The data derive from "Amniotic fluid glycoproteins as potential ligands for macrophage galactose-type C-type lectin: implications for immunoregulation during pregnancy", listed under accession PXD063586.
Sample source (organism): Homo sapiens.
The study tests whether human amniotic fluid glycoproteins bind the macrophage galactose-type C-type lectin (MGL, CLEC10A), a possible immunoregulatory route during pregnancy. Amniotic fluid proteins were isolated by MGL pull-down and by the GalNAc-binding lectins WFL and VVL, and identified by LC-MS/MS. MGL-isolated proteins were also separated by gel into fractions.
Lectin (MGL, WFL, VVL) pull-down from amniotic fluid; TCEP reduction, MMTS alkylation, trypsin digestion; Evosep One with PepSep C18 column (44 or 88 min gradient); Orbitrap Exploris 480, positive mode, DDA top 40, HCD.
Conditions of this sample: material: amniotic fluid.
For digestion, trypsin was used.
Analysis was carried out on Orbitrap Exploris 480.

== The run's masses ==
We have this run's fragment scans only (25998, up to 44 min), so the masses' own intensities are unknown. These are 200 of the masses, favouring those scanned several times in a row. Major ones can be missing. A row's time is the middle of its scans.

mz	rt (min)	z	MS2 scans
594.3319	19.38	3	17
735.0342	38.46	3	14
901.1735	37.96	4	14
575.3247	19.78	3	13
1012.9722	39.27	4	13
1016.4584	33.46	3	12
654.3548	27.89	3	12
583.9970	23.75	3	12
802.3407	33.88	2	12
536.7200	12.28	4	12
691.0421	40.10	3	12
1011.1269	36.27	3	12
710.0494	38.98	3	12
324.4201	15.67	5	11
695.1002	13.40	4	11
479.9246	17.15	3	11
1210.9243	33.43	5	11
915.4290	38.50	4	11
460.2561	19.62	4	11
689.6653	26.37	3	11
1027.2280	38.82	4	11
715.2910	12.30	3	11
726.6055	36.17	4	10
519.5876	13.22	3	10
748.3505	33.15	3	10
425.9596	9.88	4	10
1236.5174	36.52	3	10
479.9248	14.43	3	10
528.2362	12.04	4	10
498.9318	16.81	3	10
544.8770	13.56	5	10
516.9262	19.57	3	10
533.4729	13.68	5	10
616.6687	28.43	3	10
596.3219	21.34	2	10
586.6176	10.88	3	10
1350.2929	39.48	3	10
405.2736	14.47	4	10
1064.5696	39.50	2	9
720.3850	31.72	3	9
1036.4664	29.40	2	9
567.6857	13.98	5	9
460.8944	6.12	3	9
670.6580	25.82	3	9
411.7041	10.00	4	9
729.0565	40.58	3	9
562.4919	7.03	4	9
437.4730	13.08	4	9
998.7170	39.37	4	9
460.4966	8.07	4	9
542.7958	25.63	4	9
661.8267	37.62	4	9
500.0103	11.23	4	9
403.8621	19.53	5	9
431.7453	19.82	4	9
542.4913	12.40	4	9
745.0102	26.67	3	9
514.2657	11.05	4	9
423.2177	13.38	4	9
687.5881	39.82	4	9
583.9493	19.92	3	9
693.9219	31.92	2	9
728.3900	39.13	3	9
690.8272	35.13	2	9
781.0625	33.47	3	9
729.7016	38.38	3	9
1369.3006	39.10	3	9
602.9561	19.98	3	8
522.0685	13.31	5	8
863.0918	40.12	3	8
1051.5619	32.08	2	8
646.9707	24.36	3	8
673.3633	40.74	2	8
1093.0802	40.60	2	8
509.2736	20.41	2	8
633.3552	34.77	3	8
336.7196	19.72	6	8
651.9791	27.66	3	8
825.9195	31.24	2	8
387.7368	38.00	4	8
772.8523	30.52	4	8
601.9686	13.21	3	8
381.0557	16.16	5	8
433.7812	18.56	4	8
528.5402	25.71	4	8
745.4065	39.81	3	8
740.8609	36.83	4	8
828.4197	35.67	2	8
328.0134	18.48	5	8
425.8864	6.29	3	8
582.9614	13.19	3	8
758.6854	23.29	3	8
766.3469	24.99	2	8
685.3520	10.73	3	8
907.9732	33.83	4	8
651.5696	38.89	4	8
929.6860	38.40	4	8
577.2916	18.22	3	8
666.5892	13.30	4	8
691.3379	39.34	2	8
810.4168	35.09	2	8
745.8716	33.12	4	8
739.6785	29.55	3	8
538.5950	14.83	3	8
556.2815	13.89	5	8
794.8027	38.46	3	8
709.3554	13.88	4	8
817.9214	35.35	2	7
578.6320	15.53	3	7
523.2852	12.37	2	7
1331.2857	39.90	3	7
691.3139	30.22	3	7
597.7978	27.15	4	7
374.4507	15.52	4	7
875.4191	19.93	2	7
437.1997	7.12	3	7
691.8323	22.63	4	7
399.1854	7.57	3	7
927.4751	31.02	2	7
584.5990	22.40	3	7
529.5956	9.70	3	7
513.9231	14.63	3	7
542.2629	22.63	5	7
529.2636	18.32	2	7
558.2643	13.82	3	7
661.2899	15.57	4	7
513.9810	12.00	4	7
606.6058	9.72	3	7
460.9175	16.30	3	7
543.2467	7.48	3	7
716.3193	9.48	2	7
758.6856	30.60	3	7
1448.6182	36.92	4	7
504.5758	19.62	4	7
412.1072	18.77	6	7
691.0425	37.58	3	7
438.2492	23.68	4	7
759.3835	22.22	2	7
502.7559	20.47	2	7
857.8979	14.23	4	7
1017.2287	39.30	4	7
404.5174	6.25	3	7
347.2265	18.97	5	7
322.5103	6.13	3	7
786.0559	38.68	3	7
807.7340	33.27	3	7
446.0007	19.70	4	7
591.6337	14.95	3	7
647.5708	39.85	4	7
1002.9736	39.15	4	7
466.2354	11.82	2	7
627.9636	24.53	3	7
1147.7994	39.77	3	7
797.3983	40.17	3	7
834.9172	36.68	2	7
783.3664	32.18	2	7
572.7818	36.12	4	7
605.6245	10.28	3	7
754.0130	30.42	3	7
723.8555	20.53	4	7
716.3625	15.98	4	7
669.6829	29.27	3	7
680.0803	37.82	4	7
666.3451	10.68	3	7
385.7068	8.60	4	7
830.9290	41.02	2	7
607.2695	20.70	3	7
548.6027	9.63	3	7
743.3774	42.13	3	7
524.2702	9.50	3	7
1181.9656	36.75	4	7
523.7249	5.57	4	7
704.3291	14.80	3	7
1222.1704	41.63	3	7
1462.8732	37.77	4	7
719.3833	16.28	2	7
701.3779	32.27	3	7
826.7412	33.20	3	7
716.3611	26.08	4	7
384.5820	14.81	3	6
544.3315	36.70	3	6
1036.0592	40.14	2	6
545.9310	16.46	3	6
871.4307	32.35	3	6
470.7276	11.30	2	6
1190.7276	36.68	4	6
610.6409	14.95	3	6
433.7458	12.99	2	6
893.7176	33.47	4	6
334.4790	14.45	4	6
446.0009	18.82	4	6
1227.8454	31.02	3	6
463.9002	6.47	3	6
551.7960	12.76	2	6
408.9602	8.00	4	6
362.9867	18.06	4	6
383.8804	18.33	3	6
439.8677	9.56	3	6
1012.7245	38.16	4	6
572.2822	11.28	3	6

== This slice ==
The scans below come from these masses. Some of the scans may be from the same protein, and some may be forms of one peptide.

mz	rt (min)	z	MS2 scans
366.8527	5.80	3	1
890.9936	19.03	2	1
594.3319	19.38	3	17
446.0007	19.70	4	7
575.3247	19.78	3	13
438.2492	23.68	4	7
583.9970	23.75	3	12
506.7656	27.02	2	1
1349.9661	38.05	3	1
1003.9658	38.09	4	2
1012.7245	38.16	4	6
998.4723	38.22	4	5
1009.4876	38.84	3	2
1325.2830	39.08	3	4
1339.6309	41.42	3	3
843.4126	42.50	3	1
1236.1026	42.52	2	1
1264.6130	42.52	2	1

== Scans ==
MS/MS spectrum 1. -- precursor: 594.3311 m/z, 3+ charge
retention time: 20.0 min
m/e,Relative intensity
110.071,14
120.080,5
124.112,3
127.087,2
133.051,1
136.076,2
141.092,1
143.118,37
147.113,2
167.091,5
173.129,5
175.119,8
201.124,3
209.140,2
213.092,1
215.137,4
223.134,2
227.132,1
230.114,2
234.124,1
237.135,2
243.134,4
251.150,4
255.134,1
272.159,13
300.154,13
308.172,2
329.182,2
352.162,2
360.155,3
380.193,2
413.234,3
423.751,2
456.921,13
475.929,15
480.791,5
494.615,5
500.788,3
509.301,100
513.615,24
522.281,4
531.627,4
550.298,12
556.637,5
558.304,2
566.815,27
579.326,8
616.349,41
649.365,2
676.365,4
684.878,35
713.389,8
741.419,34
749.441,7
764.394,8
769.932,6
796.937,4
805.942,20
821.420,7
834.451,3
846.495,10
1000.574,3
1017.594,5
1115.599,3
Matches:
1. (+57.02)-LELHVDGPPPRPQLR	0.60
2. LE(+57.02)LHVDGPPPRPQLR	0.10
These differ only in where the modification sits.
Assignments under the best match: y1 +R 175.12; y8++ 480.79; y9 +G 1017.59; y9++ 509.30; y10++ +D 566.82; y11++ +V 616.35; y12++ +H 684.88; y12+++ 456.92; y13++ +L 741.42; y13+++ 494.62; y14++ +E 805.94; b2 +(+57.02)-LE 300.15; b4 +LH 550.30; b5 +V 649.37; b6 +D 764.39; b7 +G 821.42; y6-NH3 749.44; y7-NH3 846.50; y7-NH3++ 423.75; y9-NH3 1000.57; y9-NH3++ 500.79; y10-NH3 1115.60; y10-NH3++ 558.30; y12-NH3++ 676.37; y14-H2O++ 796.94; a1 143.12; a2 272.16; internal-HV-CO 209.14; internal-EL-CO 215.14; internal-HV 237.14; internal-EL 243.13; internal-LH 251.15; internal-HVD 352.16; internal-ELH 380.19; H immonium 110.07

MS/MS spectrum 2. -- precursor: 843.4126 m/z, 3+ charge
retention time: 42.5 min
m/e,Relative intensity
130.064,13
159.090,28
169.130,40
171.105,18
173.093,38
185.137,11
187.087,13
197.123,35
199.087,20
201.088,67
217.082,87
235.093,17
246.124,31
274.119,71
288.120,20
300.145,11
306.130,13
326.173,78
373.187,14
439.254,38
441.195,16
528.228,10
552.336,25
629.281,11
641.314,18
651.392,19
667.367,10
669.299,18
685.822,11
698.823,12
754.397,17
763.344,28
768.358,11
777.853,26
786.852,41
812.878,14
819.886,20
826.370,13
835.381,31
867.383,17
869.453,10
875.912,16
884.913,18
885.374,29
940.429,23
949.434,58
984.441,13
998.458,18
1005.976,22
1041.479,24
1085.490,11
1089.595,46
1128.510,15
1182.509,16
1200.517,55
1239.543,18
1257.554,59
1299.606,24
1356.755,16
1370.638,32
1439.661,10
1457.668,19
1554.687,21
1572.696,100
Matches:
1. SWVPH(+57.02)TFESELSDPVELLVAES	0.55
2. SWVPHTFE(+57.02)SELSDPVELLVAES	0.15
These differ only in where the modification sits.
Assignments under the best match: y2 +ES 235.09; y3 +A 306.13; b2 +SW 274.12; b3 +V 373.19; b8 1041.48; b9 +S 1128.51; b10 +E 1257.55; b10++ 629.28; b11 +L 1370.64; b11++ 685.82; b12 +S 1457.67; b13 +D 1572.70; b13++ 786.85; b14++ +P 835.38; b15++ +V 884.91; b16++ +E 949.43; b17++ +L 1005.98; y2-H2O 217.08; y3-H2O 288.12; b10-H2O 1239.54; b12-H2O 1439.66; b13-H2O 1554.69; b13-H2O++ 777.85; b14-H2O++ 826.37; b15-H2O++ 875.91; b16-H2O++ 940.43; a2 246.12; internal-AE-CO 173.09; internal-AE 201.09; internal-PVE 326.17; internal-PVEL 439.25; internal-DPVE 441.20; internal-PVELL 552.34; internal-PH(+57.02)TFE 669.30; W immonium 159.09

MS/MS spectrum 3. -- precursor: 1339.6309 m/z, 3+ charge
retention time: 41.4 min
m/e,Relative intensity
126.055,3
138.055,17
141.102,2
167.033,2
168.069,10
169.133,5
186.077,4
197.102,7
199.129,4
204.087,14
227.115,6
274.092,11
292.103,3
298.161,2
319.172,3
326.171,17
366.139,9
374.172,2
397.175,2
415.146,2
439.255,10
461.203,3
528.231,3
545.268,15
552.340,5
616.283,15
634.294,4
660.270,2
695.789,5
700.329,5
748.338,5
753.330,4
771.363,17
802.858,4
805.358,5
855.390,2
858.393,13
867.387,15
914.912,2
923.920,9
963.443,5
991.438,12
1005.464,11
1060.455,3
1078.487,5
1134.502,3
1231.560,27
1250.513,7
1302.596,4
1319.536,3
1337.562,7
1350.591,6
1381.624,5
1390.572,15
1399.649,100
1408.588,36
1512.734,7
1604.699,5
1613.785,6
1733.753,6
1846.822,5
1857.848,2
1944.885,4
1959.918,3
Matches:
1. (+26.02)-LHDNQNGWSGDSAPVELILSDETLPAPEFSPEPESGR	0.55
Assignments: y3 +SGR 319.17; y5 +PE 545.27; y7 +PE 771.36; y8 +S 858.39; y9 +F 1005.46; y10 +E 1134.50; y11 +P 1231.56; y11++ 616.28; y12 +A 1302.60; y13 +P 1399.65; y13++ 700.33; y14 +L 1512.73; y15 +T 1613.79; y17 +DE 1857.85; y18 +S 1944.89; b5 634.29; b6 +N 748.34; b7 +G 805.36; b8 +W 991.44; b11 +SGD 1250.51; b12 +S 1337.56; b13 +A 1408.59; b14++ +P 753.33; b15 +V 1604.70; b15++ 802.86; b16 +E 1733.75; b16++ 867.39; b17 +L 1846.82; b17++ 923.92; b18 +I 1959.92; b9-H2O 1060.46; b12-H2O 1319.54; b12-H2O++ 660.27; b13-H2O 1390.57; b13-H2O++ 695.79; b17-H2O++ 914.91; a8 963.44; internal-PVE 326.17; internal-PEF 374.17; internal-PVEL 439.26; internal-PEFS 461.20; internal-PVELI 552.34

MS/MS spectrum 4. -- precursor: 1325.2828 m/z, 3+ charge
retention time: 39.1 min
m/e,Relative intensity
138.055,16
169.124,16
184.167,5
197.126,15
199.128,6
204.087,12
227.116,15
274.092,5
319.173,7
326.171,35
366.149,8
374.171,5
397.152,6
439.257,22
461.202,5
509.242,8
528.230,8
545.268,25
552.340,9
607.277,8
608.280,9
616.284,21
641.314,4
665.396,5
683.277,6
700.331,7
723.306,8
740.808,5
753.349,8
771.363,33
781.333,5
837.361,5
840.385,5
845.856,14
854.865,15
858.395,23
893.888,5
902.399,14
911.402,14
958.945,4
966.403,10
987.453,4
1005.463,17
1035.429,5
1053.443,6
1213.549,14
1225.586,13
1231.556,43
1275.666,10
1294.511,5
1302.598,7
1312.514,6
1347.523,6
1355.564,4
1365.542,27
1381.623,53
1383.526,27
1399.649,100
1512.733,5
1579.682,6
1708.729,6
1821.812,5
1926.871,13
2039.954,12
Matches:
1. LHDNQN(-17.03)GWSGDSAPVELILSDETLPAPEFSPEPESGR	0.35
Assignments: y3 +SGR 319.17; y5 +PE 545.27; y7 +PE 771.36; y8 +S 858.40; y9 +F 1005.46; y11 +PE 1231.56; y11++ 616.28; y12 +A 1302.60; y13 +P 1399.65; y13++ 700.33; y14 +L 1512.73; b5 608.28; b9 1035.43; b12 +GDS 1294.51; b13 +A 1365.54; b13++ 683.28; b15++ +PV 781.33; b16++ +E 845.86; b17++ +L 902.40; b18++ +I 958.95; y7-H2O 753.35; y8-H2O 840.39; y9-H2O 987.45; y11-H2O 1213.55; y11-H2O++ 607.28; y18-H2O 1926.87; y19-H2O 2039.95; b13-H2O 1347.52; b17-NH3++ 893.89; internal-PVE 326.17; internal-PEF 374.17; internal-PVEL 439.26; internal-PEFS 461.20; internal-PVELI 552.34

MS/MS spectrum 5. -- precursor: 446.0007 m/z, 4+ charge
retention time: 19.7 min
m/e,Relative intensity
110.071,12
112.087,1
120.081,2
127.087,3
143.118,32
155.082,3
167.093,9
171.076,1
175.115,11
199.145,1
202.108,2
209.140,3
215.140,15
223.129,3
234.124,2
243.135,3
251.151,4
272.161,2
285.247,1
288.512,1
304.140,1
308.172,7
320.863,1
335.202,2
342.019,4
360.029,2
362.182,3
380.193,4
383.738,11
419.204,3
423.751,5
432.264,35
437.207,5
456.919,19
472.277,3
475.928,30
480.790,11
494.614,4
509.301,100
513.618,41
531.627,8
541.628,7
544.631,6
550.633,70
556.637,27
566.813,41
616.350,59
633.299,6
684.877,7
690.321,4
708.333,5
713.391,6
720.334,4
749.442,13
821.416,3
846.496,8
Matches:
1. LELH(+57.02)VDGPPPRPQLR	0.65
2. (+57.02)-LELHVDGPPPRPQLR	0.05
These differ only in where the modification sits.
Assignments under the best match: y6++ 383.74; y7++ +P 432.26; y7+++ 288.51; y8++ +P 480.79; y8+++ 320.86; y9++ +G 509.30; y10++ +D 566.81; y11++ +V 616.35; y12++ +H(+57.02) 713.39; y12+++ 475.93; y13+++ +L 513.62; y14+++ +E 556.64; b2 +LE 243.14; b7 821.42; y6-NH3 749.44; y7-NH3 846.50; y7-NH3++ 423.75; y8-NH3++ 472.28; a2 215.14; internal-GP-CO 127.09; internal-GP 155.08; internal-LH(+57.02) 308.17; H immonium 110.07; R-NH3 immonium 112.09

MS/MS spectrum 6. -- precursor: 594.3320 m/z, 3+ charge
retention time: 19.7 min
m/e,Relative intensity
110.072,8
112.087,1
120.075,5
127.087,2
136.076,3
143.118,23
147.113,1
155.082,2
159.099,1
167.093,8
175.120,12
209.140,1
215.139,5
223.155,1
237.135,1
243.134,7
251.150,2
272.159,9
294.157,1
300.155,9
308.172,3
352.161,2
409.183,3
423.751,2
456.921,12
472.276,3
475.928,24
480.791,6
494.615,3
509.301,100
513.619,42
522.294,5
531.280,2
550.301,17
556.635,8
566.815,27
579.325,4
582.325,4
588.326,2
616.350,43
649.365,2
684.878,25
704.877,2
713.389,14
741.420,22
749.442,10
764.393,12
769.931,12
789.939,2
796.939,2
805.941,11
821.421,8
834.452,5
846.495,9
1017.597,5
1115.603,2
Matches:
1. (+57.02)-LELHVDGPPPRPQLR	0.40
2. LELH(+57.02)VDGPPPRPQLR	0.20
3. LE(+57.02)LHVDGPPPRPQLR	0.15
These differ only in where the modification sits.
Assignments under the best match: y1 +R 175.12; y8++ 480.79; y9 +G 1017.60; y9++ 509.30; y10++ +D 566.82; y11++ +V 616.35; y12++ +H 684.88; y12+++ 456.92; y13++ +L 741.42; y13+++ 494.62; y14++ +E 805.94; b2 +(+57.02)-LE 300.16; b4 +LH 550.30; b5 +V 649.37; b6 +D 764.39; b7 +G 821.42; y6-NH3 749.44; y7-NH3 846.50; y7-NH3++ 423.75; y8-NH3++ 472.28; y10-NH3 1115.60; y14-H2O++ 796.94; a1 143.12; a2 272.16; prec-H2O+++ 588.33; internal-GP-CO 127.09; internal-GP 155.08; internal-HV-CO 209.14; internal-EL-CO 215.14; internal-LH-CO 223.16; internal-HV 237.14; internal-EL 243.13; internal-LH 251.15; internal-HVD 352.16; internal-HVDG 409.18; H immonium 110.07; R-NH3 immonium 112.09

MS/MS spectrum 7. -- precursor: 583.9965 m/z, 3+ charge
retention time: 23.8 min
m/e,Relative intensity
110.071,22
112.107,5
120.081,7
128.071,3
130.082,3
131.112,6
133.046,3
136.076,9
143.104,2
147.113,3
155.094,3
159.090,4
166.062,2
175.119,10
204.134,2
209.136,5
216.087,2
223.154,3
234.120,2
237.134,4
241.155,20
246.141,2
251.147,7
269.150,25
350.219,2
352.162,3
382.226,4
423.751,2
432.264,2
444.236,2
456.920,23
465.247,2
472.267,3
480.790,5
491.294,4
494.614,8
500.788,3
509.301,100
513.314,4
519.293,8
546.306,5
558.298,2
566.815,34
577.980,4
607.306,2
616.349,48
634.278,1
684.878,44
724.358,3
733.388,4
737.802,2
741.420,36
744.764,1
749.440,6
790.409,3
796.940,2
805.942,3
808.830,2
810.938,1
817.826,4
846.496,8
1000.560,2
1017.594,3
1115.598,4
Matches:
1. (+26.02)-LELHVDGPPPRPQLR	0.80
Assignments: y1 +R 175.12; y4 +PQL 513.31; y7++ +PPR 432.26; y8++ +P 480.79; y9 +G 1017.59; y9++ 509.30; y10++ +D 566.82; y11++ +V 616.35; y12++ +H 684.88; y12+++ 456.92; y13++ +L 741.42; y13+++ 494.61; y14++ +E 805.94; b2 +(+26.02)-LE 269.15; b4 +LH 519.29; b6 +VD 733.39; b7 +G 790.41; b8++ +P 444.24; y6-NH3 749.44; y7-NH3 846.50; y7-NH3++ 423.75; y9-NH3 1000.56; y9-NH3++ 500.79; y10-NH3 1115.60; y10-NH3++ 558.30; y14-H2O++ 796.94; b4-H2O++ 251.15; a2 241.16; a4 491.29; internal-HV 237.13; internal-LHV 350.22; internal-HVD 352.16; internal-LHVD 465.25; H immonium 110.07

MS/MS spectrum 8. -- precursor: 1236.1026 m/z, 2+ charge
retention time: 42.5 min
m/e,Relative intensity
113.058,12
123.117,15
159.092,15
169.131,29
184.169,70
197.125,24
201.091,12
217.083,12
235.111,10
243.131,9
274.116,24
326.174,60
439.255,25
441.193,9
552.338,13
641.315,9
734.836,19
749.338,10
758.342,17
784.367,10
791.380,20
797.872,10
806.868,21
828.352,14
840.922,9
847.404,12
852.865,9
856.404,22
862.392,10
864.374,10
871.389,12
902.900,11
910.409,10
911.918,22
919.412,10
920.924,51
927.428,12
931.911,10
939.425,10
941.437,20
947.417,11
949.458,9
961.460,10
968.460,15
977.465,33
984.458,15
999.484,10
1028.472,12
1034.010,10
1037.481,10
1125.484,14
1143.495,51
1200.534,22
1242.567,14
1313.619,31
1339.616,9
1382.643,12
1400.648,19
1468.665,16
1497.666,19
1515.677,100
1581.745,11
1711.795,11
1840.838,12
Matches:
1. SWVPHTFESELSDPVELLVAES	0.99
Assignments: b2 +SW 274.12; b8 984.46; b10 +SE 1200.53; b11 +L 1313.62; b12 +S 1400.65; b13 +D 1515.68; b13++ 758.34; b14++ +P 806.87; b15 +V 1711.80; b15++ 856.40; b16 +E 1840.84; b16++ 920.92; b17++ +L 977.47; b18++ +L 1034.01; y2-H2O 217.08; b12-H2O 1382.64; b13-H2O 1497.67; b13-H2O++ 749.34; b15-H2O++ 847.40; b16-H2O++ 911.92; b17-H2O++ 968.46; internal-PVE 326.17; internal-PVEL 439.26; internal-PVELL 552.34; W immonium 159.09

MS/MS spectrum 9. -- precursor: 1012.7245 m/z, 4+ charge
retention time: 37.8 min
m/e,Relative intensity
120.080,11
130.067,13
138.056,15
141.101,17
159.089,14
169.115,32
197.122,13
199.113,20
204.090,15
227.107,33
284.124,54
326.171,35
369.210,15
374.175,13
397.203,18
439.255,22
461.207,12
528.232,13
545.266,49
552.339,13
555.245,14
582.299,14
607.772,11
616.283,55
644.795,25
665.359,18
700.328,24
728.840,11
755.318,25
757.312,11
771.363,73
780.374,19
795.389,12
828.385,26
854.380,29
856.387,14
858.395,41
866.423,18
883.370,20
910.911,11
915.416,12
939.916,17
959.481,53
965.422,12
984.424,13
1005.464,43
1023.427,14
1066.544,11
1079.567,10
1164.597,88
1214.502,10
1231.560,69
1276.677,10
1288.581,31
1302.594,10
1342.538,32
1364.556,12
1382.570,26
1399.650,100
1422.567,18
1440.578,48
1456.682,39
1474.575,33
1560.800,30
Matches: no confident match

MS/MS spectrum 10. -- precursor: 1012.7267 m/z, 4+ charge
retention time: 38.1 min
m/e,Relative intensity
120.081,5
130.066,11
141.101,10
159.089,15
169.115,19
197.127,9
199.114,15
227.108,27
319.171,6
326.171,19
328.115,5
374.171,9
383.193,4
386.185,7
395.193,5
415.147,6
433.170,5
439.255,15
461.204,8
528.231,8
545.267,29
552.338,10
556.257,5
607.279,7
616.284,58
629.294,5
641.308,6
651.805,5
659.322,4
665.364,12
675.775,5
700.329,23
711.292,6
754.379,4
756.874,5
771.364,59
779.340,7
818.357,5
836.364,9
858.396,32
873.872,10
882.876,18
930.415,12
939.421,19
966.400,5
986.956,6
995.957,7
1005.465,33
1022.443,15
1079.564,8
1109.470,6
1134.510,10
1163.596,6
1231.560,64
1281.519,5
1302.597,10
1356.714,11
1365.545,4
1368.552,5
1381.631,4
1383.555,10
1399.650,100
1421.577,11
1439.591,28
Matches:
1. LH(+57.02)DNQNGWSGDSAPVELILSDETLPAPEFSPEPESGR	0.55
2. LHD(+57.02)NQNGWSGDSAPVELILSDETLPAPEFSPEPESGR	0.10
3. (+57.02)-LHDNQNGWSGDSAPVELILSDETLPAPEFSPEPESGR	0.05
These differ only in where the modification sits.
Assignments under the best match: y3 +SGR 319.17; y5 +PE 545.27; y7 +PE 771.36; y7++ 386.19; y8 +S 858.40; y9 +F 1005.47; y10 +E 1134.51; y11 +P 1231.56; y11++ 616.28; y12 +A 1302.60; y12++ 651.81; y13 +P 1399.65; y13++ 700.33; y14++ +L 756.87; b6 779.34; b7 +G 836.36; b8 +W 1022.44; b9 +S 1109.47; b11 +GD 1281.52; b12 +S 1368.55; b13 +A 1439.59; b15++ +PV 818.36; b16++ +E 882.88; b17++ +L 939.42; b18++ +I 995.96; y11-H2O++ 607.28; y13-H2O 1381.63; b12-H2O++ 675.78; b13-H2O 1421.58; b13-H2O++ 711.29; b16-H2O++ 873.87; b17-H2O++ 930.42; b18-H2O++ 986.96; internal-PV 197.13; internal-PVE 326.17; internal-PEF 374.17; internal-PAPE 395.19; internal-PVEL 439.26; internal-PEFS 461.20; internal-PVELI 552.34; internal-PAPEFS 629.29; F immonium 120.08; W immonium 159.09

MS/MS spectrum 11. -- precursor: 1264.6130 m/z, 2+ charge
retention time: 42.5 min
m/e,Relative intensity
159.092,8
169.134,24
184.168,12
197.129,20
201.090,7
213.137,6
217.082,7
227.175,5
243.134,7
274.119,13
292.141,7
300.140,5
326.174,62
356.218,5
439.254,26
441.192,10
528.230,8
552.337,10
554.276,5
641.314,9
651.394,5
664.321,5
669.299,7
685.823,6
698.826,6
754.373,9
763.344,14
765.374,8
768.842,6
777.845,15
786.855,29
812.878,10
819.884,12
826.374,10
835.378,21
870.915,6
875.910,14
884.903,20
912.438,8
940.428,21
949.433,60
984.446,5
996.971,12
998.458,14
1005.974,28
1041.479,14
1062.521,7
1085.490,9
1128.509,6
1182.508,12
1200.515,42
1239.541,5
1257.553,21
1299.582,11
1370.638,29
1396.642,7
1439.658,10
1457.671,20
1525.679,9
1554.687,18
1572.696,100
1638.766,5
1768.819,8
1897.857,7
Compared with scan 8, the neutral mass is about 57.02 Da heavier. The peaks in common include scan 8's b2. Shifted by that mass: that scan's b8 to 1041.48, b10 to 1257.55, b11 to 1370.64, b12 to 1457.67, b13 to 1572.70.
Matches:
1. SWVPH(+57.02)TFESELSDPVELLVAES	0.70
Assignments: b2 +SW 274.12; b5 +VPH(+57.02) 664.32; b6 +T 765.37; b7 +F 912.44; b8 +E 1041.48; b9 +S 1128.51; b10 +E 1257.55; b11 +L 1370.64; b11++ 685.82; b12 +S 1457.67; b13 +D 1572.70; b13++ 786.86; b14++ +P 835.38; b15 +V 1768.82; b16 +E 1897.86; b16++ 949.43; b17++ +L 1005.97; b18++ +L 1062.52; y2-H2O 217.08; b10-H2O 1239.54; b12-H2O 1439.66; b13-H2O 1554.69; b13-H2O++ 777.85; b14-H2O++ 826.37; b15-H2O++ 875.91; b16-H2O++ 940.43; b17-H2O++ 996.97; internal-VP-CO 169.13; internal-VP 197.13; internal-LL 227.18; internal-EL 243.13; internal-PH(+57.02) 292.14; internal-ELL 356.22; internal-PVEL 439.25; internal-PVELL 552.34; internal-PH(+57.02)TFE 669.30; W immonium 159.09

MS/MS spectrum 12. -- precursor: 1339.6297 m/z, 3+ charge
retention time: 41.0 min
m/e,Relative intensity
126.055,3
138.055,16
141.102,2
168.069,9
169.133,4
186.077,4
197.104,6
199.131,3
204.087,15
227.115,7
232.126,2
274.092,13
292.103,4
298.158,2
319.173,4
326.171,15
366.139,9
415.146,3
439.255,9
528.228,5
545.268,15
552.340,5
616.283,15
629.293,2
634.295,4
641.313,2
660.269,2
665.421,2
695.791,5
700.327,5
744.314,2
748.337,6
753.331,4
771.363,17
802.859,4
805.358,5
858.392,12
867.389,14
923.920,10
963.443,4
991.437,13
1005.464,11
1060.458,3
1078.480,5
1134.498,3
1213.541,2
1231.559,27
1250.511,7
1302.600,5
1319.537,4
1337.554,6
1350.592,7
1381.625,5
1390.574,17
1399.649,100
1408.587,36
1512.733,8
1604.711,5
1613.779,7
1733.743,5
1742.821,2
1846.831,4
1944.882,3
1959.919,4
Matches:
1. (+26.02)-LHDNQNGWSGDSAPVELILSDETLPAPEFSPEPESGR	0.60
Assignments: y3 +SGR 319.17; y5 +PE 545.27; y7 +PE 771.36; y8 +S 858.39; y9 +F 1005.46; y10 +E 1134.50; y11 +P 1231.56; y11++ 616.28; y12 +A 1302.60; y13 +P 1399.65; y13++ 700.33; y14 +L 1512.73; y15 +T 1613.78; y16 +E 1742.82; y18 +SD 1944.88; b5 634.30; b6 +N 748.34; b7 +G 805.36; b8 +W 991.44; b9 +S 1078.48; b11 +GD 1250.51; b12 +S 1337.55; b13 +A 1408.59; b14++ +P 753.33; b15 +V 1604.71; b15++ 802.86; b16 +E 1733.74; b17 +L 1846.83; b17++ 923.92; b18 +I 1959.92; y11-H2O 1213.54; b9-H2O 1060.46; b12-H2O 1319.54; b12-H2O++ 660.27; b13-H2O 1390.57; b13-H2O++ 695.79; b14-H2O++ 744.31; a8 963.44; internal-PVE 326.17; internal-PVEL 439.26; internal-PVELI 552.34; internal-PAPEFS 629.29; internal-PVELIL 665.42

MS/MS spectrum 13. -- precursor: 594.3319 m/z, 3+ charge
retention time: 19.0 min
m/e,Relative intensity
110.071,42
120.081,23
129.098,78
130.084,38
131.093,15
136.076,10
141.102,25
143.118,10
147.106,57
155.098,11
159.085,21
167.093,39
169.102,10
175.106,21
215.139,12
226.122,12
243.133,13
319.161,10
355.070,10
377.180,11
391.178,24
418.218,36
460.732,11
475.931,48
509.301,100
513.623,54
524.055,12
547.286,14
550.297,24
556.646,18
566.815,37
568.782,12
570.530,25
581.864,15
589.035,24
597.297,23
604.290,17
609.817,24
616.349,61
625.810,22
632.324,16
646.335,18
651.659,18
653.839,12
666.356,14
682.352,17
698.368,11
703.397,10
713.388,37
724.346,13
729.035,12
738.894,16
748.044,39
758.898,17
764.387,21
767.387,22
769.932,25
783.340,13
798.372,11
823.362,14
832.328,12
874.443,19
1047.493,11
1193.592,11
Matches:
1. LELH(+57.02)VDGPPPRPQLR	0.40
Assignments: y9++ 509.30; y10++ +D 566.82; y11++ +V 616.35; y12++ +H(+57.02) 713.39; y12+++ 475.93; y13++ +L 769.93; y13+++ 513.62; b2 +LE 243.13; b4 +LH(+57.02) 550.30; b6 +VD 764.39; a2 215.14; H immonium 110.07

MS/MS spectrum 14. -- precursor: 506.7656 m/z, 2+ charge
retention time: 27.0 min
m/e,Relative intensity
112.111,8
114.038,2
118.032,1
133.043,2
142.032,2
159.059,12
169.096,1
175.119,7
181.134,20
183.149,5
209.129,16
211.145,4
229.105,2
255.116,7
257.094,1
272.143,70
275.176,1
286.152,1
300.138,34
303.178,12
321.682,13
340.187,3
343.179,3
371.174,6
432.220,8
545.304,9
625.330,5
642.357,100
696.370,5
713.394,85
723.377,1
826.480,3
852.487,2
Matches:
1. (+26.02)-C(+57.02)LAPLEGAR	0.90
Assignments: y1 +R 175.12; y3 +GA 303.18; y4 +E 432.22; y5 +L 545.30; y6 +P 642.36; y6++ 321.68; y7 +A 713.39; y8 +L 826.48; b2 +(+26.02)-C(+57.02)L 300.14; b3 +A 371.17; y3-NH3 286.15; y6-NH3 625.33; y7-NH3 696.37; a1 159.06; a2 272.14; a3 343.18; internal-AP 169.10; internal-PL-CO 183.15; internal-PL 211.15; internal-PLE 340.19; C(cam) immonium 133.04

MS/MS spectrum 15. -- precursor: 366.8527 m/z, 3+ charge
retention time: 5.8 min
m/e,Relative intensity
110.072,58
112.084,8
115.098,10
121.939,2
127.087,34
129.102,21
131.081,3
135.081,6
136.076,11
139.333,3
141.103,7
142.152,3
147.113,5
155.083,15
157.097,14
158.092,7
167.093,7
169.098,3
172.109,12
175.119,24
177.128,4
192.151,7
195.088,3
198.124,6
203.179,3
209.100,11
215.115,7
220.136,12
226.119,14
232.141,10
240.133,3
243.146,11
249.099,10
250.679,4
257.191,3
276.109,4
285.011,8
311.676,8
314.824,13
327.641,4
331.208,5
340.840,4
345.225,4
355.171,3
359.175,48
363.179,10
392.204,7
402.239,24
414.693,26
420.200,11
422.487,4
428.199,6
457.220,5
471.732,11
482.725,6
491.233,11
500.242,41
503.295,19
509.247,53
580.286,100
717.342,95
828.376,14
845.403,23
Matches:
1. VGPQHAGNYR	0.99
Assignments: y1 +R 175.12; y4 +GNY 509.25; y5 +A 580.29; y6 +H 717.34; y6++ 359.18; y7 +Q 845.40; y8++ +P 471.73; y8+++ 314.82; y9++ +G 500.24; b2 +VG 157.10; y1-NH3 158.09; y4-H2O 491.23; y7-NH3 828.38; y7-NH3++ 414.69; a2 129.10; internal-GP-CO 127.09; internal-GP 155.08; internal-PQ-CO 198.12; internal-PQ 226.12; internal-PQH 363.18; internal-GPQH 420.20; H immonium 110.07; Y immonium 136.08

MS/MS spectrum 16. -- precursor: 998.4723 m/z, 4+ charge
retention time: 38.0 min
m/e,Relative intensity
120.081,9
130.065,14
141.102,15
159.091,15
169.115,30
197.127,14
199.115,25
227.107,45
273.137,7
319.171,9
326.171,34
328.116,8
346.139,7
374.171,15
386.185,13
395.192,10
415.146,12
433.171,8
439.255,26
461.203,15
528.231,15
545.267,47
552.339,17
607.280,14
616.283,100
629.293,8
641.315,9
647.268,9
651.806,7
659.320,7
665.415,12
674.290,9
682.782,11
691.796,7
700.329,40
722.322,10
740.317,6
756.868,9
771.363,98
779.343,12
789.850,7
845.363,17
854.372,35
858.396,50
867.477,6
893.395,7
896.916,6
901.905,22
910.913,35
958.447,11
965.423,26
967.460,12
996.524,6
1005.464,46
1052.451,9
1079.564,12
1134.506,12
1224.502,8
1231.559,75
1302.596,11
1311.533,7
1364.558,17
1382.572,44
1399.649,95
Matches:
1. LHDNQNGWSGDSAPVELILSDETLPAPEFSPEPESGR	0.99
Assignments: y3 +SGR 319.17; y5 +PE 545.27; y5++ 273.14; y7 +PE 771.36; y7++ 386.19; y8 +S 858.40; y9 +F 1005.46; y10 +E 1134.51; y11 +P 1231.56; y11++ 616.28; y12 +A 1302.60; y12++ 651.81; y13 +P 1399.65; y13++ 700.33; y14++ +L 756.87; b6 722.32; b7 +G 779.34; b8 +W 965.42; b9 +S 1052.45; b11 +GD 1224.50; b12 +S 1311.53; b13 +A 1382.57; b13++ 691.80; b14++ +P 740.32; b15++ +V 789.85; b16++ +E 854.37; b17++ +L 910.91; b18++ +I 967.46; y11-H2O++ 607.28; b12-H2O++ 647.27; b13-H2O 1364.56; b13-H2O++ 682.78; b16-H2O++ 845.36; b17-H2O++ 901.91; b18-H2O++ 958.45; internal-PV 197.13; internal-PVE 326.17; internal-PEF 374.17; internal-PAPE 395.19; internal-PVEL 439.26; internal-PEFS 461.20; internal-PVELI 552.34; internal-PAPEFS 629.29; F immonium 120.08; W immonium 159.09

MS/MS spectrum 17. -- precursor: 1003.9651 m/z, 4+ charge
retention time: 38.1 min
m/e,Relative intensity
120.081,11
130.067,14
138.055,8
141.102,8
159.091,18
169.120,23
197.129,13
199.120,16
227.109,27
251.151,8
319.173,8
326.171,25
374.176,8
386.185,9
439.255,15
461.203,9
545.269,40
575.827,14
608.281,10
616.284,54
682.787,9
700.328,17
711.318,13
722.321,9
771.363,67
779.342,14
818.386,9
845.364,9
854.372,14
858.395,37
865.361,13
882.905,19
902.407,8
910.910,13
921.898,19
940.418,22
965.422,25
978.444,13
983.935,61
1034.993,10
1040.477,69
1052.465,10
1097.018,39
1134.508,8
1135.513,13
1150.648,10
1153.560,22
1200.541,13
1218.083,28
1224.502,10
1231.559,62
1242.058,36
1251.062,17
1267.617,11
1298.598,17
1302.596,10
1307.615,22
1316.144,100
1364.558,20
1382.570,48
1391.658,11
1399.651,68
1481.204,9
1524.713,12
Relative to scan 16, this peptide measures about 21.97 Da heavier. Recurring here: that scan's y7++, y8, y10, y11, y11++, y12, y13 and y13++.
Matches:
1. LHDNQNGWSGDSAPVELILSDETLPAPEFSPEPESGR and a sodium ion in place of a proton (+21.982 Da), position not fixed by the fragments	0.90
Assignments: y3 +SGR 319.17; y5 +PE 545.27; y7 +PE 771.36; y7++ 386.19; y8 +S 858.40; y10 +EF 1134.51; y11 +P 1231.56; y11++ 616.28; y12 +A 1302.60; y13 +P 1399.65; y13++ 700.33; y16++ +E(+21.98)TL 882.91; y17++ +D 940.42; y18++ +S 983.94; y19++ +L 1040.48; y20++ +I 1097.02; y21++ +L 1153.56; y22++ +E 1218.08; y23++ +V 1267.62; y24++ +P 1316.14; y28++ 1481.20; y29++ +S 1524.71; b2 +LH 251.15; b5 +DNQ 608.28; b6 +N 722.32; b7 +G 779.34; b8 +W 965.42; b11 +SGD 1224.50; b13 +SA 1382.57; b16++ +PVE 854.37; b17++ +L 910.91; b22++ 1200.54; b23++ +T 1251.06; b24++ +L 1307.62; b26++ +PA 1391.66; b13-H2O 1364.56; b13-H2O++ 682.79; b16-H2O++ 845.36; b17-NH3++ 902.41; b23-H2O++ 1242.06; b24-H2O++ 1298.60; internal-PV 197.13; internal-PVE 326.17; internal-PVEL 439.26; internal-PEFS 461.20; F immonium 120.08; W immonium 159.09

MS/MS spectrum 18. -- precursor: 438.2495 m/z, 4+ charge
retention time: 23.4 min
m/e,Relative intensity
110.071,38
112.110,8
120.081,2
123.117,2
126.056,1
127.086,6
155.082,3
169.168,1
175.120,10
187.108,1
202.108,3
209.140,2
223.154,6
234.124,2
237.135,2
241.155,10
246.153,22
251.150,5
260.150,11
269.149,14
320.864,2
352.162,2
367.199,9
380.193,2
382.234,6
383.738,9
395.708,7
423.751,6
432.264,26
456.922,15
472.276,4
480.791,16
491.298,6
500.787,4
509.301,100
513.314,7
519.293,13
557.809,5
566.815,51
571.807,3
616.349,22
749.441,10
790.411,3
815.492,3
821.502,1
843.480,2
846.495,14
Matches:
1. (+26.02)-LELHVDGPPPRPQLR	0.85
Assignments: y1 +R 175.12; y4 +PQL 513.31; y6++ +PR 383.74; y7++ +P 432.26; y8++ +P 480.79; y8+++ 320.86; y9++ +G 509.30; y10++ +D 566.82; y11++ +V 616.35; y12+++ +H 456.92; b2 +(+26.02)-LE 269.15; b3 +L 382.23; b4 +H 519.29; b4++ 260.15; b6++ +VD 367.20; b7 +G 790.41; b7++ 395.71; y6-NH3 749.44; y7-NH3 846.50; y7-NH3++ 423.75; y8-NH3++ 472.28; y9-NH3++ 500.79; y10-H2O++ 557.81; a1 112.11; a2 241.16; a4 491.30; internal-GP-CO 127.09; internal-GP 155.08; internal-HV-CO 209.14; internal-LH-CO 223.15; internal-HV 237.14; internal-LH 251.15; internal-HVD 352.16; internal-ELH 380.19; H immonium 110.07

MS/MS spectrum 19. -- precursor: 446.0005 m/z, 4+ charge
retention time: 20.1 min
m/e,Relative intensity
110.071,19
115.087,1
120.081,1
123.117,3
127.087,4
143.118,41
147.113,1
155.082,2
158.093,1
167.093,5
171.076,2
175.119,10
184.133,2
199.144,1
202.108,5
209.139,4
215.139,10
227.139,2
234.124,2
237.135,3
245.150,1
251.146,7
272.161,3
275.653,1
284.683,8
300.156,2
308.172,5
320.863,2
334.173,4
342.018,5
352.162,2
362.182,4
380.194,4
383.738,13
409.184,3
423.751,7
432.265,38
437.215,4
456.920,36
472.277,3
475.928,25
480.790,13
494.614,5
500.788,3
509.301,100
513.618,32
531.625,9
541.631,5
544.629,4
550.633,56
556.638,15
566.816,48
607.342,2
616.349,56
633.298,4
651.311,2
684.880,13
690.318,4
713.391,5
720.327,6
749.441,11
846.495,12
Compared with scan 18, the neutral mass is about 31.00 Da heavier. Recurring here: that scan's y6++, y7++, y8++, y8+++, y9++, y10++, y11++ and y12+++. Moved by the same mass, divided by the ion's charge: that scan's b2 to 300.16, b4++ to 275.65.
Matches:
1. (+57.02)-LELHVDGPPPRPQLR	0.50
2. LE(+57.02)LHVDGPPPRPQLR	0.20
These differ only in where the modification sits.
Assignments under the best match: y1 +R 175.12; y6++ 383.74; y7++ +P 432.27; y8++ +P 480.79; y8+++ 320.86; y9++ +G 509.30; y10++ +D 566.82; y11++ +V 616.35; y12++ +H 684.88; y12+++ 456.92; y13+++ +L 494.61; b2 +(+57.02)-LE 300.16; b4++ +LH 275.65; y1-NH3 158.09; y6-NH3 749.44; y7-NH3 846.50; y7-NH3++ 423.75; y8-NH3++ 472.28; y9-NH3++ 500.79; y11-H2O++ 607.34; a1 143.12; a2 272.16; internal-GP-CO 127.09; internal-GP 155.08; internal-HV-CO 209.14; internal-HV 237.14; internal-HVD 352.16; internal-ELH-H2O 362.18; internal-ELH 380.19; internal-HVDG 409.18; H immonium 110.07

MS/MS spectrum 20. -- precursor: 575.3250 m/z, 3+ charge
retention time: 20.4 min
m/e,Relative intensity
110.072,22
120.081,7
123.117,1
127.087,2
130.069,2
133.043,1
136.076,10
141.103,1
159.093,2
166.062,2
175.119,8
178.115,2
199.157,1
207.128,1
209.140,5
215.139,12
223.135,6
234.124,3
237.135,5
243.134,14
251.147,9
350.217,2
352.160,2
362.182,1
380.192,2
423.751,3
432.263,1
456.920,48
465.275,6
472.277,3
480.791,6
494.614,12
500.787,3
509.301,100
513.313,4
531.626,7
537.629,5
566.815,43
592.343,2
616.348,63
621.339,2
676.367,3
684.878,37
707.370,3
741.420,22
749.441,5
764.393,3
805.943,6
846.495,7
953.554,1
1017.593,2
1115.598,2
Relative to scan 18, this peptide measures about 26.02 Da lighter. Shared peaks include that scan's y1, y4, y7++, y8++, y9++, y10++, y11++ and y12+++. Moved by the same mass: that scan's b2 to 243.13, b7 to 764.39.
Matches:
1. LELHVDGPPPRPQLR	0.99
Assignments: y1 +R 175.12; y4 +PQL 513.31; y7++ +PPR 432.26; y8++ +P 480.79; y9 +G 1017.59; y9++ 509.30; y10++ +D 566.82; y11++ +V 616.35; y12++ +H 684.88; y12+++ 456.92; y13++ +L 741.42; y13+++ 494.61; y14++ +E 805.94; y14+++ 537.63; b2 +LE 243.13; b5 +LHV 592.34; b6 +D 707.37; b7 +G 764.39; y6-NH3 749.44; y7-NH3 846.50; y7-NH3++ 423.75; y8-NH3++ 472.28; y9-NH3++ 500.79; y10-NH3 1115.60; y12-NH3++ 676.37; a2 215.14; internal-HV-CO 209.14; internal-HV 237.14; internal-LHV 350.22; internal-HVD 352.16; internal-ELH-H2O 362.18; internal-ELH 380.19; H immonium 110.07

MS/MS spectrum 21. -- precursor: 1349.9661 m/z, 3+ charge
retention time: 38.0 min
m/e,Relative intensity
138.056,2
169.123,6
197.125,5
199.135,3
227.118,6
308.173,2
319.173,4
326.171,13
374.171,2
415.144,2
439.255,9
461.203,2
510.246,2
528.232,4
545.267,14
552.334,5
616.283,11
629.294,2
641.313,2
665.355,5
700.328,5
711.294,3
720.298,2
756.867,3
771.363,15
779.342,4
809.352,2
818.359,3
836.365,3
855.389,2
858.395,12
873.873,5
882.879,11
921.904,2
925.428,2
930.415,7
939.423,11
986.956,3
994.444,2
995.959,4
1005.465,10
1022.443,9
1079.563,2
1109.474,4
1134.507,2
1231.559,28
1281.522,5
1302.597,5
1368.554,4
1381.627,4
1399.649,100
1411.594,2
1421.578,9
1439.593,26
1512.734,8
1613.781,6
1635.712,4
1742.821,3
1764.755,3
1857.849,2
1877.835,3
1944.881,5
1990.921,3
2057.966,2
Compared with scan 16, the neutral mass is about 57.02 Da heavier. The peaks in common include scan 16's y9, y10, y11, y11++, y12, y13, y13++ and y14++. Shifted by that mass: that scan's b6 to 779.34, b7 to 836.37, b8 to 1022.44, b9 to 1109.47, b11 to 1281.52.
Matches:
1. LH(+57.02)DNQNGWSGDSAPVELILSDETLPAPEFSPEPESGR	0.65
2. (+57.02)-LHDNQNGWSGDSAPVELILSDETLPAPEFSPEPESGR	0.05
These differ only in where the modification sits.
Assignments under the best match: y3 +SGR 319.17; y5 +PE 545.27; y7 +PE 771.36; y8 +S 858.40; y9 +F 1005.47; y10 +E 1134.51; y11 +P 1231.56; y11++ 616.28; y12 +A 1302.60; y13 +P 1399.65; y13++ 700.33; y14 +L 1512.73; y14++ 756.87; y15 +T 1613.78; y16 +E 1742.82; y17 +D 1857.85; y18 +S 1944.88; y19 +L 2057.97; b2 +LH(+57.02) 308.17; b6 779.34; b7 +G 836.37; b8 +W 1022.44; b9 +S 1109.47; b11 +GD 1281.52; b12 +S 1368.55; b13 +A 1439.59; b13++ 720.30; b15 +PV 1635.71; b15++ 818.36; b16 +E 1764.76; b16++ 882.88; b17 +L 1877.84; b17++ 939.42; b18 +I 1990.92; b18++ 995.96; y13-H2O 1381.63; b13-H2O 1421.58; b13-H2O++ 711.29; b15-H2O++ 809.35; b16-H2O++ 873.87; b17-H2O++ 930.42; b18-H2O++ 986.96; a8 994.44; a13 1411.59; internal-PVE 326.17; internal-PEF 374.17; internal-PVEL 439.26; internal-PEFS 461.20; internal-PAPEFS 629.29

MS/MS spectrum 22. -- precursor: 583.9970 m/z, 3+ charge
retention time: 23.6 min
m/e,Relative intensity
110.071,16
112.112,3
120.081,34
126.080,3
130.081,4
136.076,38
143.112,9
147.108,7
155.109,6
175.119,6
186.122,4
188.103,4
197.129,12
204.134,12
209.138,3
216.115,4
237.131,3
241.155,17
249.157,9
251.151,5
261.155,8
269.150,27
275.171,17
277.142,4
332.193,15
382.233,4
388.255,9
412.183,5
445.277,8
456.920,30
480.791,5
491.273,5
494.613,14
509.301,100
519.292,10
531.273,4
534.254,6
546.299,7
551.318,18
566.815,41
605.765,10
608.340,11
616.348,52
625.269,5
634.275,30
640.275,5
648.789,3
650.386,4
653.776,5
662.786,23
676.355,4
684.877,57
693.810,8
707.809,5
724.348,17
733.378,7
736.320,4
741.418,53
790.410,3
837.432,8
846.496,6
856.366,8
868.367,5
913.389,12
The same neutral mass as scan 18, in a different charge state and at about the same time. The peaks in common include scan 18's b4, b7, y1, y8++, y9++, y10++, y11++ and y12+++.
Matches:
1. (+26.02)-LELHVDGPPPRPQLR	0.65
Assignments: y1 +R 175.12; y8++ 480.79; y9++ +G 509.30; y10++ +D 566.82; y11++ +V 616.35; y12++ +H 684.88; y12+++ 456.92; y13++ +L 741.42; y13+++ 494.61; b2 +(+26.02)-LE 269.15; b3 +L 382.23; b4 +H 519.29; b7 +VDG 790.41; y7-NH3 846.50; a1 112.11; a2 241.16; internal-LH 251.15; H immonium 110.07

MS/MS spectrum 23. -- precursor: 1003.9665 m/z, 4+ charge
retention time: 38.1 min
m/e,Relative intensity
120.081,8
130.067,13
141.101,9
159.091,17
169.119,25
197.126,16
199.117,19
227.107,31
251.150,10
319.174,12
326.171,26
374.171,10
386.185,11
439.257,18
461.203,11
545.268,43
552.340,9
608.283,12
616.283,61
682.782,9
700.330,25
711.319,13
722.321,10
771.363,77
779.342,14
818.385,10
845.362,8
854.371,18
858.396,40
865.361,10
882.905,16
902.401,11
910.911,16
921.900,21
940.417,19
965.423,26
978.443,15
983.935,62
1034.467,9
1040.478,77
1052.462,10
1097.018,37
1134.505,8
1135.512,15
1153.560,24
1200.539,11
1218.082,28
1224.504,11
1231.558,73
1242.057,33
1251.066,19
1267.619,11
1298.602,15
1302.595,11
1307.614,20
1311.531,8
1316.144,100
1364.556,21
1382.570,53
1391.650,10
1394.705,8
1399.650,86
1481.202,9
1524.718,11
The same precursor as scan 17 and at about the same time. Recurring here: that scan's y19++, y20++, y21++, y22++, y23++, y24++, y28++ and y29++.
Matches:
1. LHDNQNGWSGDSAPVELILSDETLPAPEFSPEPESGR with a sodium ion in place of a proton (+21.982 Da) (unlocalised)	0.90
Assignments: y3 +SGR 319.17; y5 +PE 545.27; y7 +PE 771.36; y7++ 386.19; y8 +S 858.40; y10 +EF 1134.51; y11 +P 1231.56; y11++ 616.28; y12 +A 1302.60; y13 +P 1399.65; y13++ 700.33; y16++ +E(+21.98)TL 882.91; y17++ +D 940.42; y18++ +S 983.94; y19++ +L 1040.48; y20++ +I 1097.02; y21++ +L 1153.56; y22++ +E 1218.08; y23++ +V 1267.62; y24++ +P 1316.14; y28++ 1481.20; y29++ +S 1524.72; b2 +LH 251.15; b5 +DNQ 608.28; b6 +N 722.32; b7 +G 779.34; b8 +W 965.42; b9 +S 1052.46; b11 +GD 1224.50; b12 +S 1311.53; b13 +A 1382.57; b16++ +PVE 854.37; b17++ +L 910.91; b22++ 1200.54; b23++ +T 1251.07; b24++ +L 1307.61; b26++ +PA 1391.65; b13-H2O 1364.56; b13-H2O++ 682.78; b16-H2O++ 845.36; b17-NH3++ 902.40; b23-H2O++ 1242.06; b24-H2O++ 1298.60; internal-PVE 326.17; internal-PEF 374.17; internal-PVEL 439.26; internal-PEFS 461.20; internal-PVELI 552.34; F immonium 120.08; W immonium 159.09

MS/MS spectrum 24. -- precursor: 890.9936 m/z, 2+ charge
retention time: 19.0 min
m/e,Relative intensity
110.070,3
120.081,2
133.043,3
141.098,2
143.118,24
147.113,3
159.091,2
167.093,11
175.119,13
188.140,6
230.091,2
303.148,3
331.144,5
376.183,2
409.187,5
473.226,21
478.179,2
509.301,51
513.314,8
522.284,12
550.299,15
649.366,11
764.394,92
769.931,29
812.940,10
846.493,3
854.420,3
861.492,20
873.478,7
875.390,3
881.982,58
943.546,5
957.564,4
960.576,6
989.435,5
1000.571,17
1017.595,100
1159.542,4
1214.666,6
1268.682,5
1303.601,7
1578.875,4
Matches:
1. LELH(+57.02)VDGPPPRPQLR	0.35
Assignments: y1 +R 175.12; y4 +PQL 513.31; y8 960.58; y9 +G 1017.60; y9++ 509.30; y13++ 769.93; b4 550.30; b5 +V 649.37; b6 +D 764.39; b11 1268.68; y7-NH3 846.49; y8-NH3 943.55; y9-NH3 1000.57; y11-NH3 1214.67; prec-H2O++ 881.98; H immonium 110.07

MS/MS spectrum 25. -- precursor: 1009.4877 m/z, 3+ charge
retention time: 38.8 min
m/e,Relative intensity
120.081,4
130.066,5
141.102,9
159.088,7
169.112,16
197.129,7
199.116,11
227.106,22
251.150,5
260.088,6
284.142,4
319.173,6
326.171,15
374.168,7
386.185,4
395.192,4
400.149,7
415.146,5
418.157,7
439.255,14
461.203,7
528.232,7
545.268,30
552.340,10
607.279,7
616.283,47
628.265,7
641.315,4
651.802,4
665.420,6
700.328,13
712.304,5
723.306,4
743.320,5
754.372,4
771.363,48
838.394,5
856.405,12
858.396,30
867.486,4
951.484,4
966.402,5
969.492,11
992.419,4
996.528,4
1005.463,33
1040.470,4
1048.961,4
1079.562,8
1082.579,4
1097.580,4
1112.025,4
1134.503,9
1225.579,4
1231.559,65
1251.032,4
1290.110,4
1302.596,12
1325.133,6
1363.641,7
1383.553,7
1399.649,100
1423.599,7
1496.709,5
Relative to scan 16, the neutral mass is about 964.42 Da lighter. Recurring here: that scan's y9, y10, y11, y11++, y12, y12++, y13 and y13++. Moved by the same mass: that scan's b11 to 260.09 (b3 here), b13 to 418.16 (b5 here).
Matches:
1. SGDSAPVELILSDETLPAPEFSPEPESGR	0.99
Assignments: y3 +SGR 319.17; y5 +PE 545.27; y7 +PE 771.36; y7++ 386.19; y8 +S 858.40; y9 +F 1005.46; y10 +E 1134.50; y11 +P 1231.56; y11++ 616.28; y12 +A 1302.60; y12++ 651.80; y13 +P 1399.65; y13++ 700.33; b3 +SGD 260.09; b5 +SA 418.16; b8 +PVE 743.32; b9 +L 856.41; b10 +I 969.49; b11 +L 1082.58; y11-H2O++ 607.28; b5-H2O 400.15; b9-H2O 838.39; b10-H2O 951.48; b15-H2O 1496.71; internal-PV 197.13; internal-PVE 326.17; internal-PAPE 395.19; internal-PVEL 439.26; internal-PEFS 461.20; internal-PVELI 552.34; internal-PVELIL 665.42; F immonium 120.08

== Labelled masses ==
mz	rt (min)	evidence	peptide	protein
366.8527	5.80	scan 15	VGPQHAGNYR	A1BG
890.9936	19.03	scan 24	LELH(+57.02)VDGPPPRPQLR (only a guess)	A1BG, if the peptide is right
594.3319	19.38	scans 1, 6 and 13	(+57.02)-LELHVDGPPPRPQLR (uncertain)	A1BG, if the peptide is right
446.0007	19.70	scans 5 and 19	LELH(+57.02)VDGPPPRPQLR (uncertain)	A1BG, if the peptide is right
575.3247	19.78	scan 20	LELHVDGPPPRPQLR	A1BG
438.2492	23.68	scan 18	(+26.02)-LELHVDGPPPRPQLR	A1BG
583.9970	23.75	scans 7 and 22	(+26.02)-LELHVDGPPPRPQLR (uncertain)	A1BG, if the peptide is right
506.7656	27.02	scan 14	(+26.02)-C(+57.02)LAPLEGAR	A1BG
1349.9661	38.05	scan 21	LH(+57.02)DNQNGWSGDSAPVELILSDETLPAPEFSPEPESGR (uncertain)	A1BG, if the peptide is right
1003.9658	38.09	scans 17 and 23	LHDNQNGWSGDSAPVELILSDETLPAPEFSPEPESGR and a sodium ion in place of a proton (+21.982 Da), position not fixed by the fragments	A1BG
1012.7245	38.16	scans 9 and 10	LH(+57.02)DNQNGWSGDSAPVELILSDETLPAPEFSPEPESGR (uncertain)	A1BG, if the peptide is right
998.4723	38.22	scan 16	LHDNQNGWSGDSAPVELILSDETLPAPEFSPEPESGR	A1BG
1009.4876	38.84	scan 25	SGDSAPVELILSDETLPAPEFSPEPESGR	A1BG
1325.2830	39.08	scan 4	LHDNQN(-17.03)GWSGDSAPVELILSDETLPAPEFSPEPESGR (only a guess)	A1BG, if the peptide is right
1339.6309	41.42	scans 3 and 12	(+26.02)-LHDNQNGWSGDSAPVELILSDETLPAPEFSPEPESGR (uncertain)	A1BG, if the peptide is right
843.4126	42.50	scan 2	SWVPH(+57.02)TFESELSDPVELLVAES (uncertain)	A1BG, if the peptide is right
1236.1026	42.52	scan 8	SWVPHTFESELSDPVELLVAES	A1BG
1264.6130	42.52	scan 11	SWVPH(+57.02)TFESELSDPVELLVAES (uncertain)	A1BG, if the peptide is right

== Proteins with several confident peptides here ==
- Scans 8, 14, 15, 16, 17, 18, 20, 23 and 25: 6 peptides of Alpha-1B-glycoprotein (A1BG, P04217). These scans cover residues 283-319, 325-333, 392-406, 460-469 and 474-495 of its 495 residues. Scans 1, 2, 3, 4, 5, 6, 7, 10, 11, 12, 13, 19, 21, 22 and 24 may belong here too.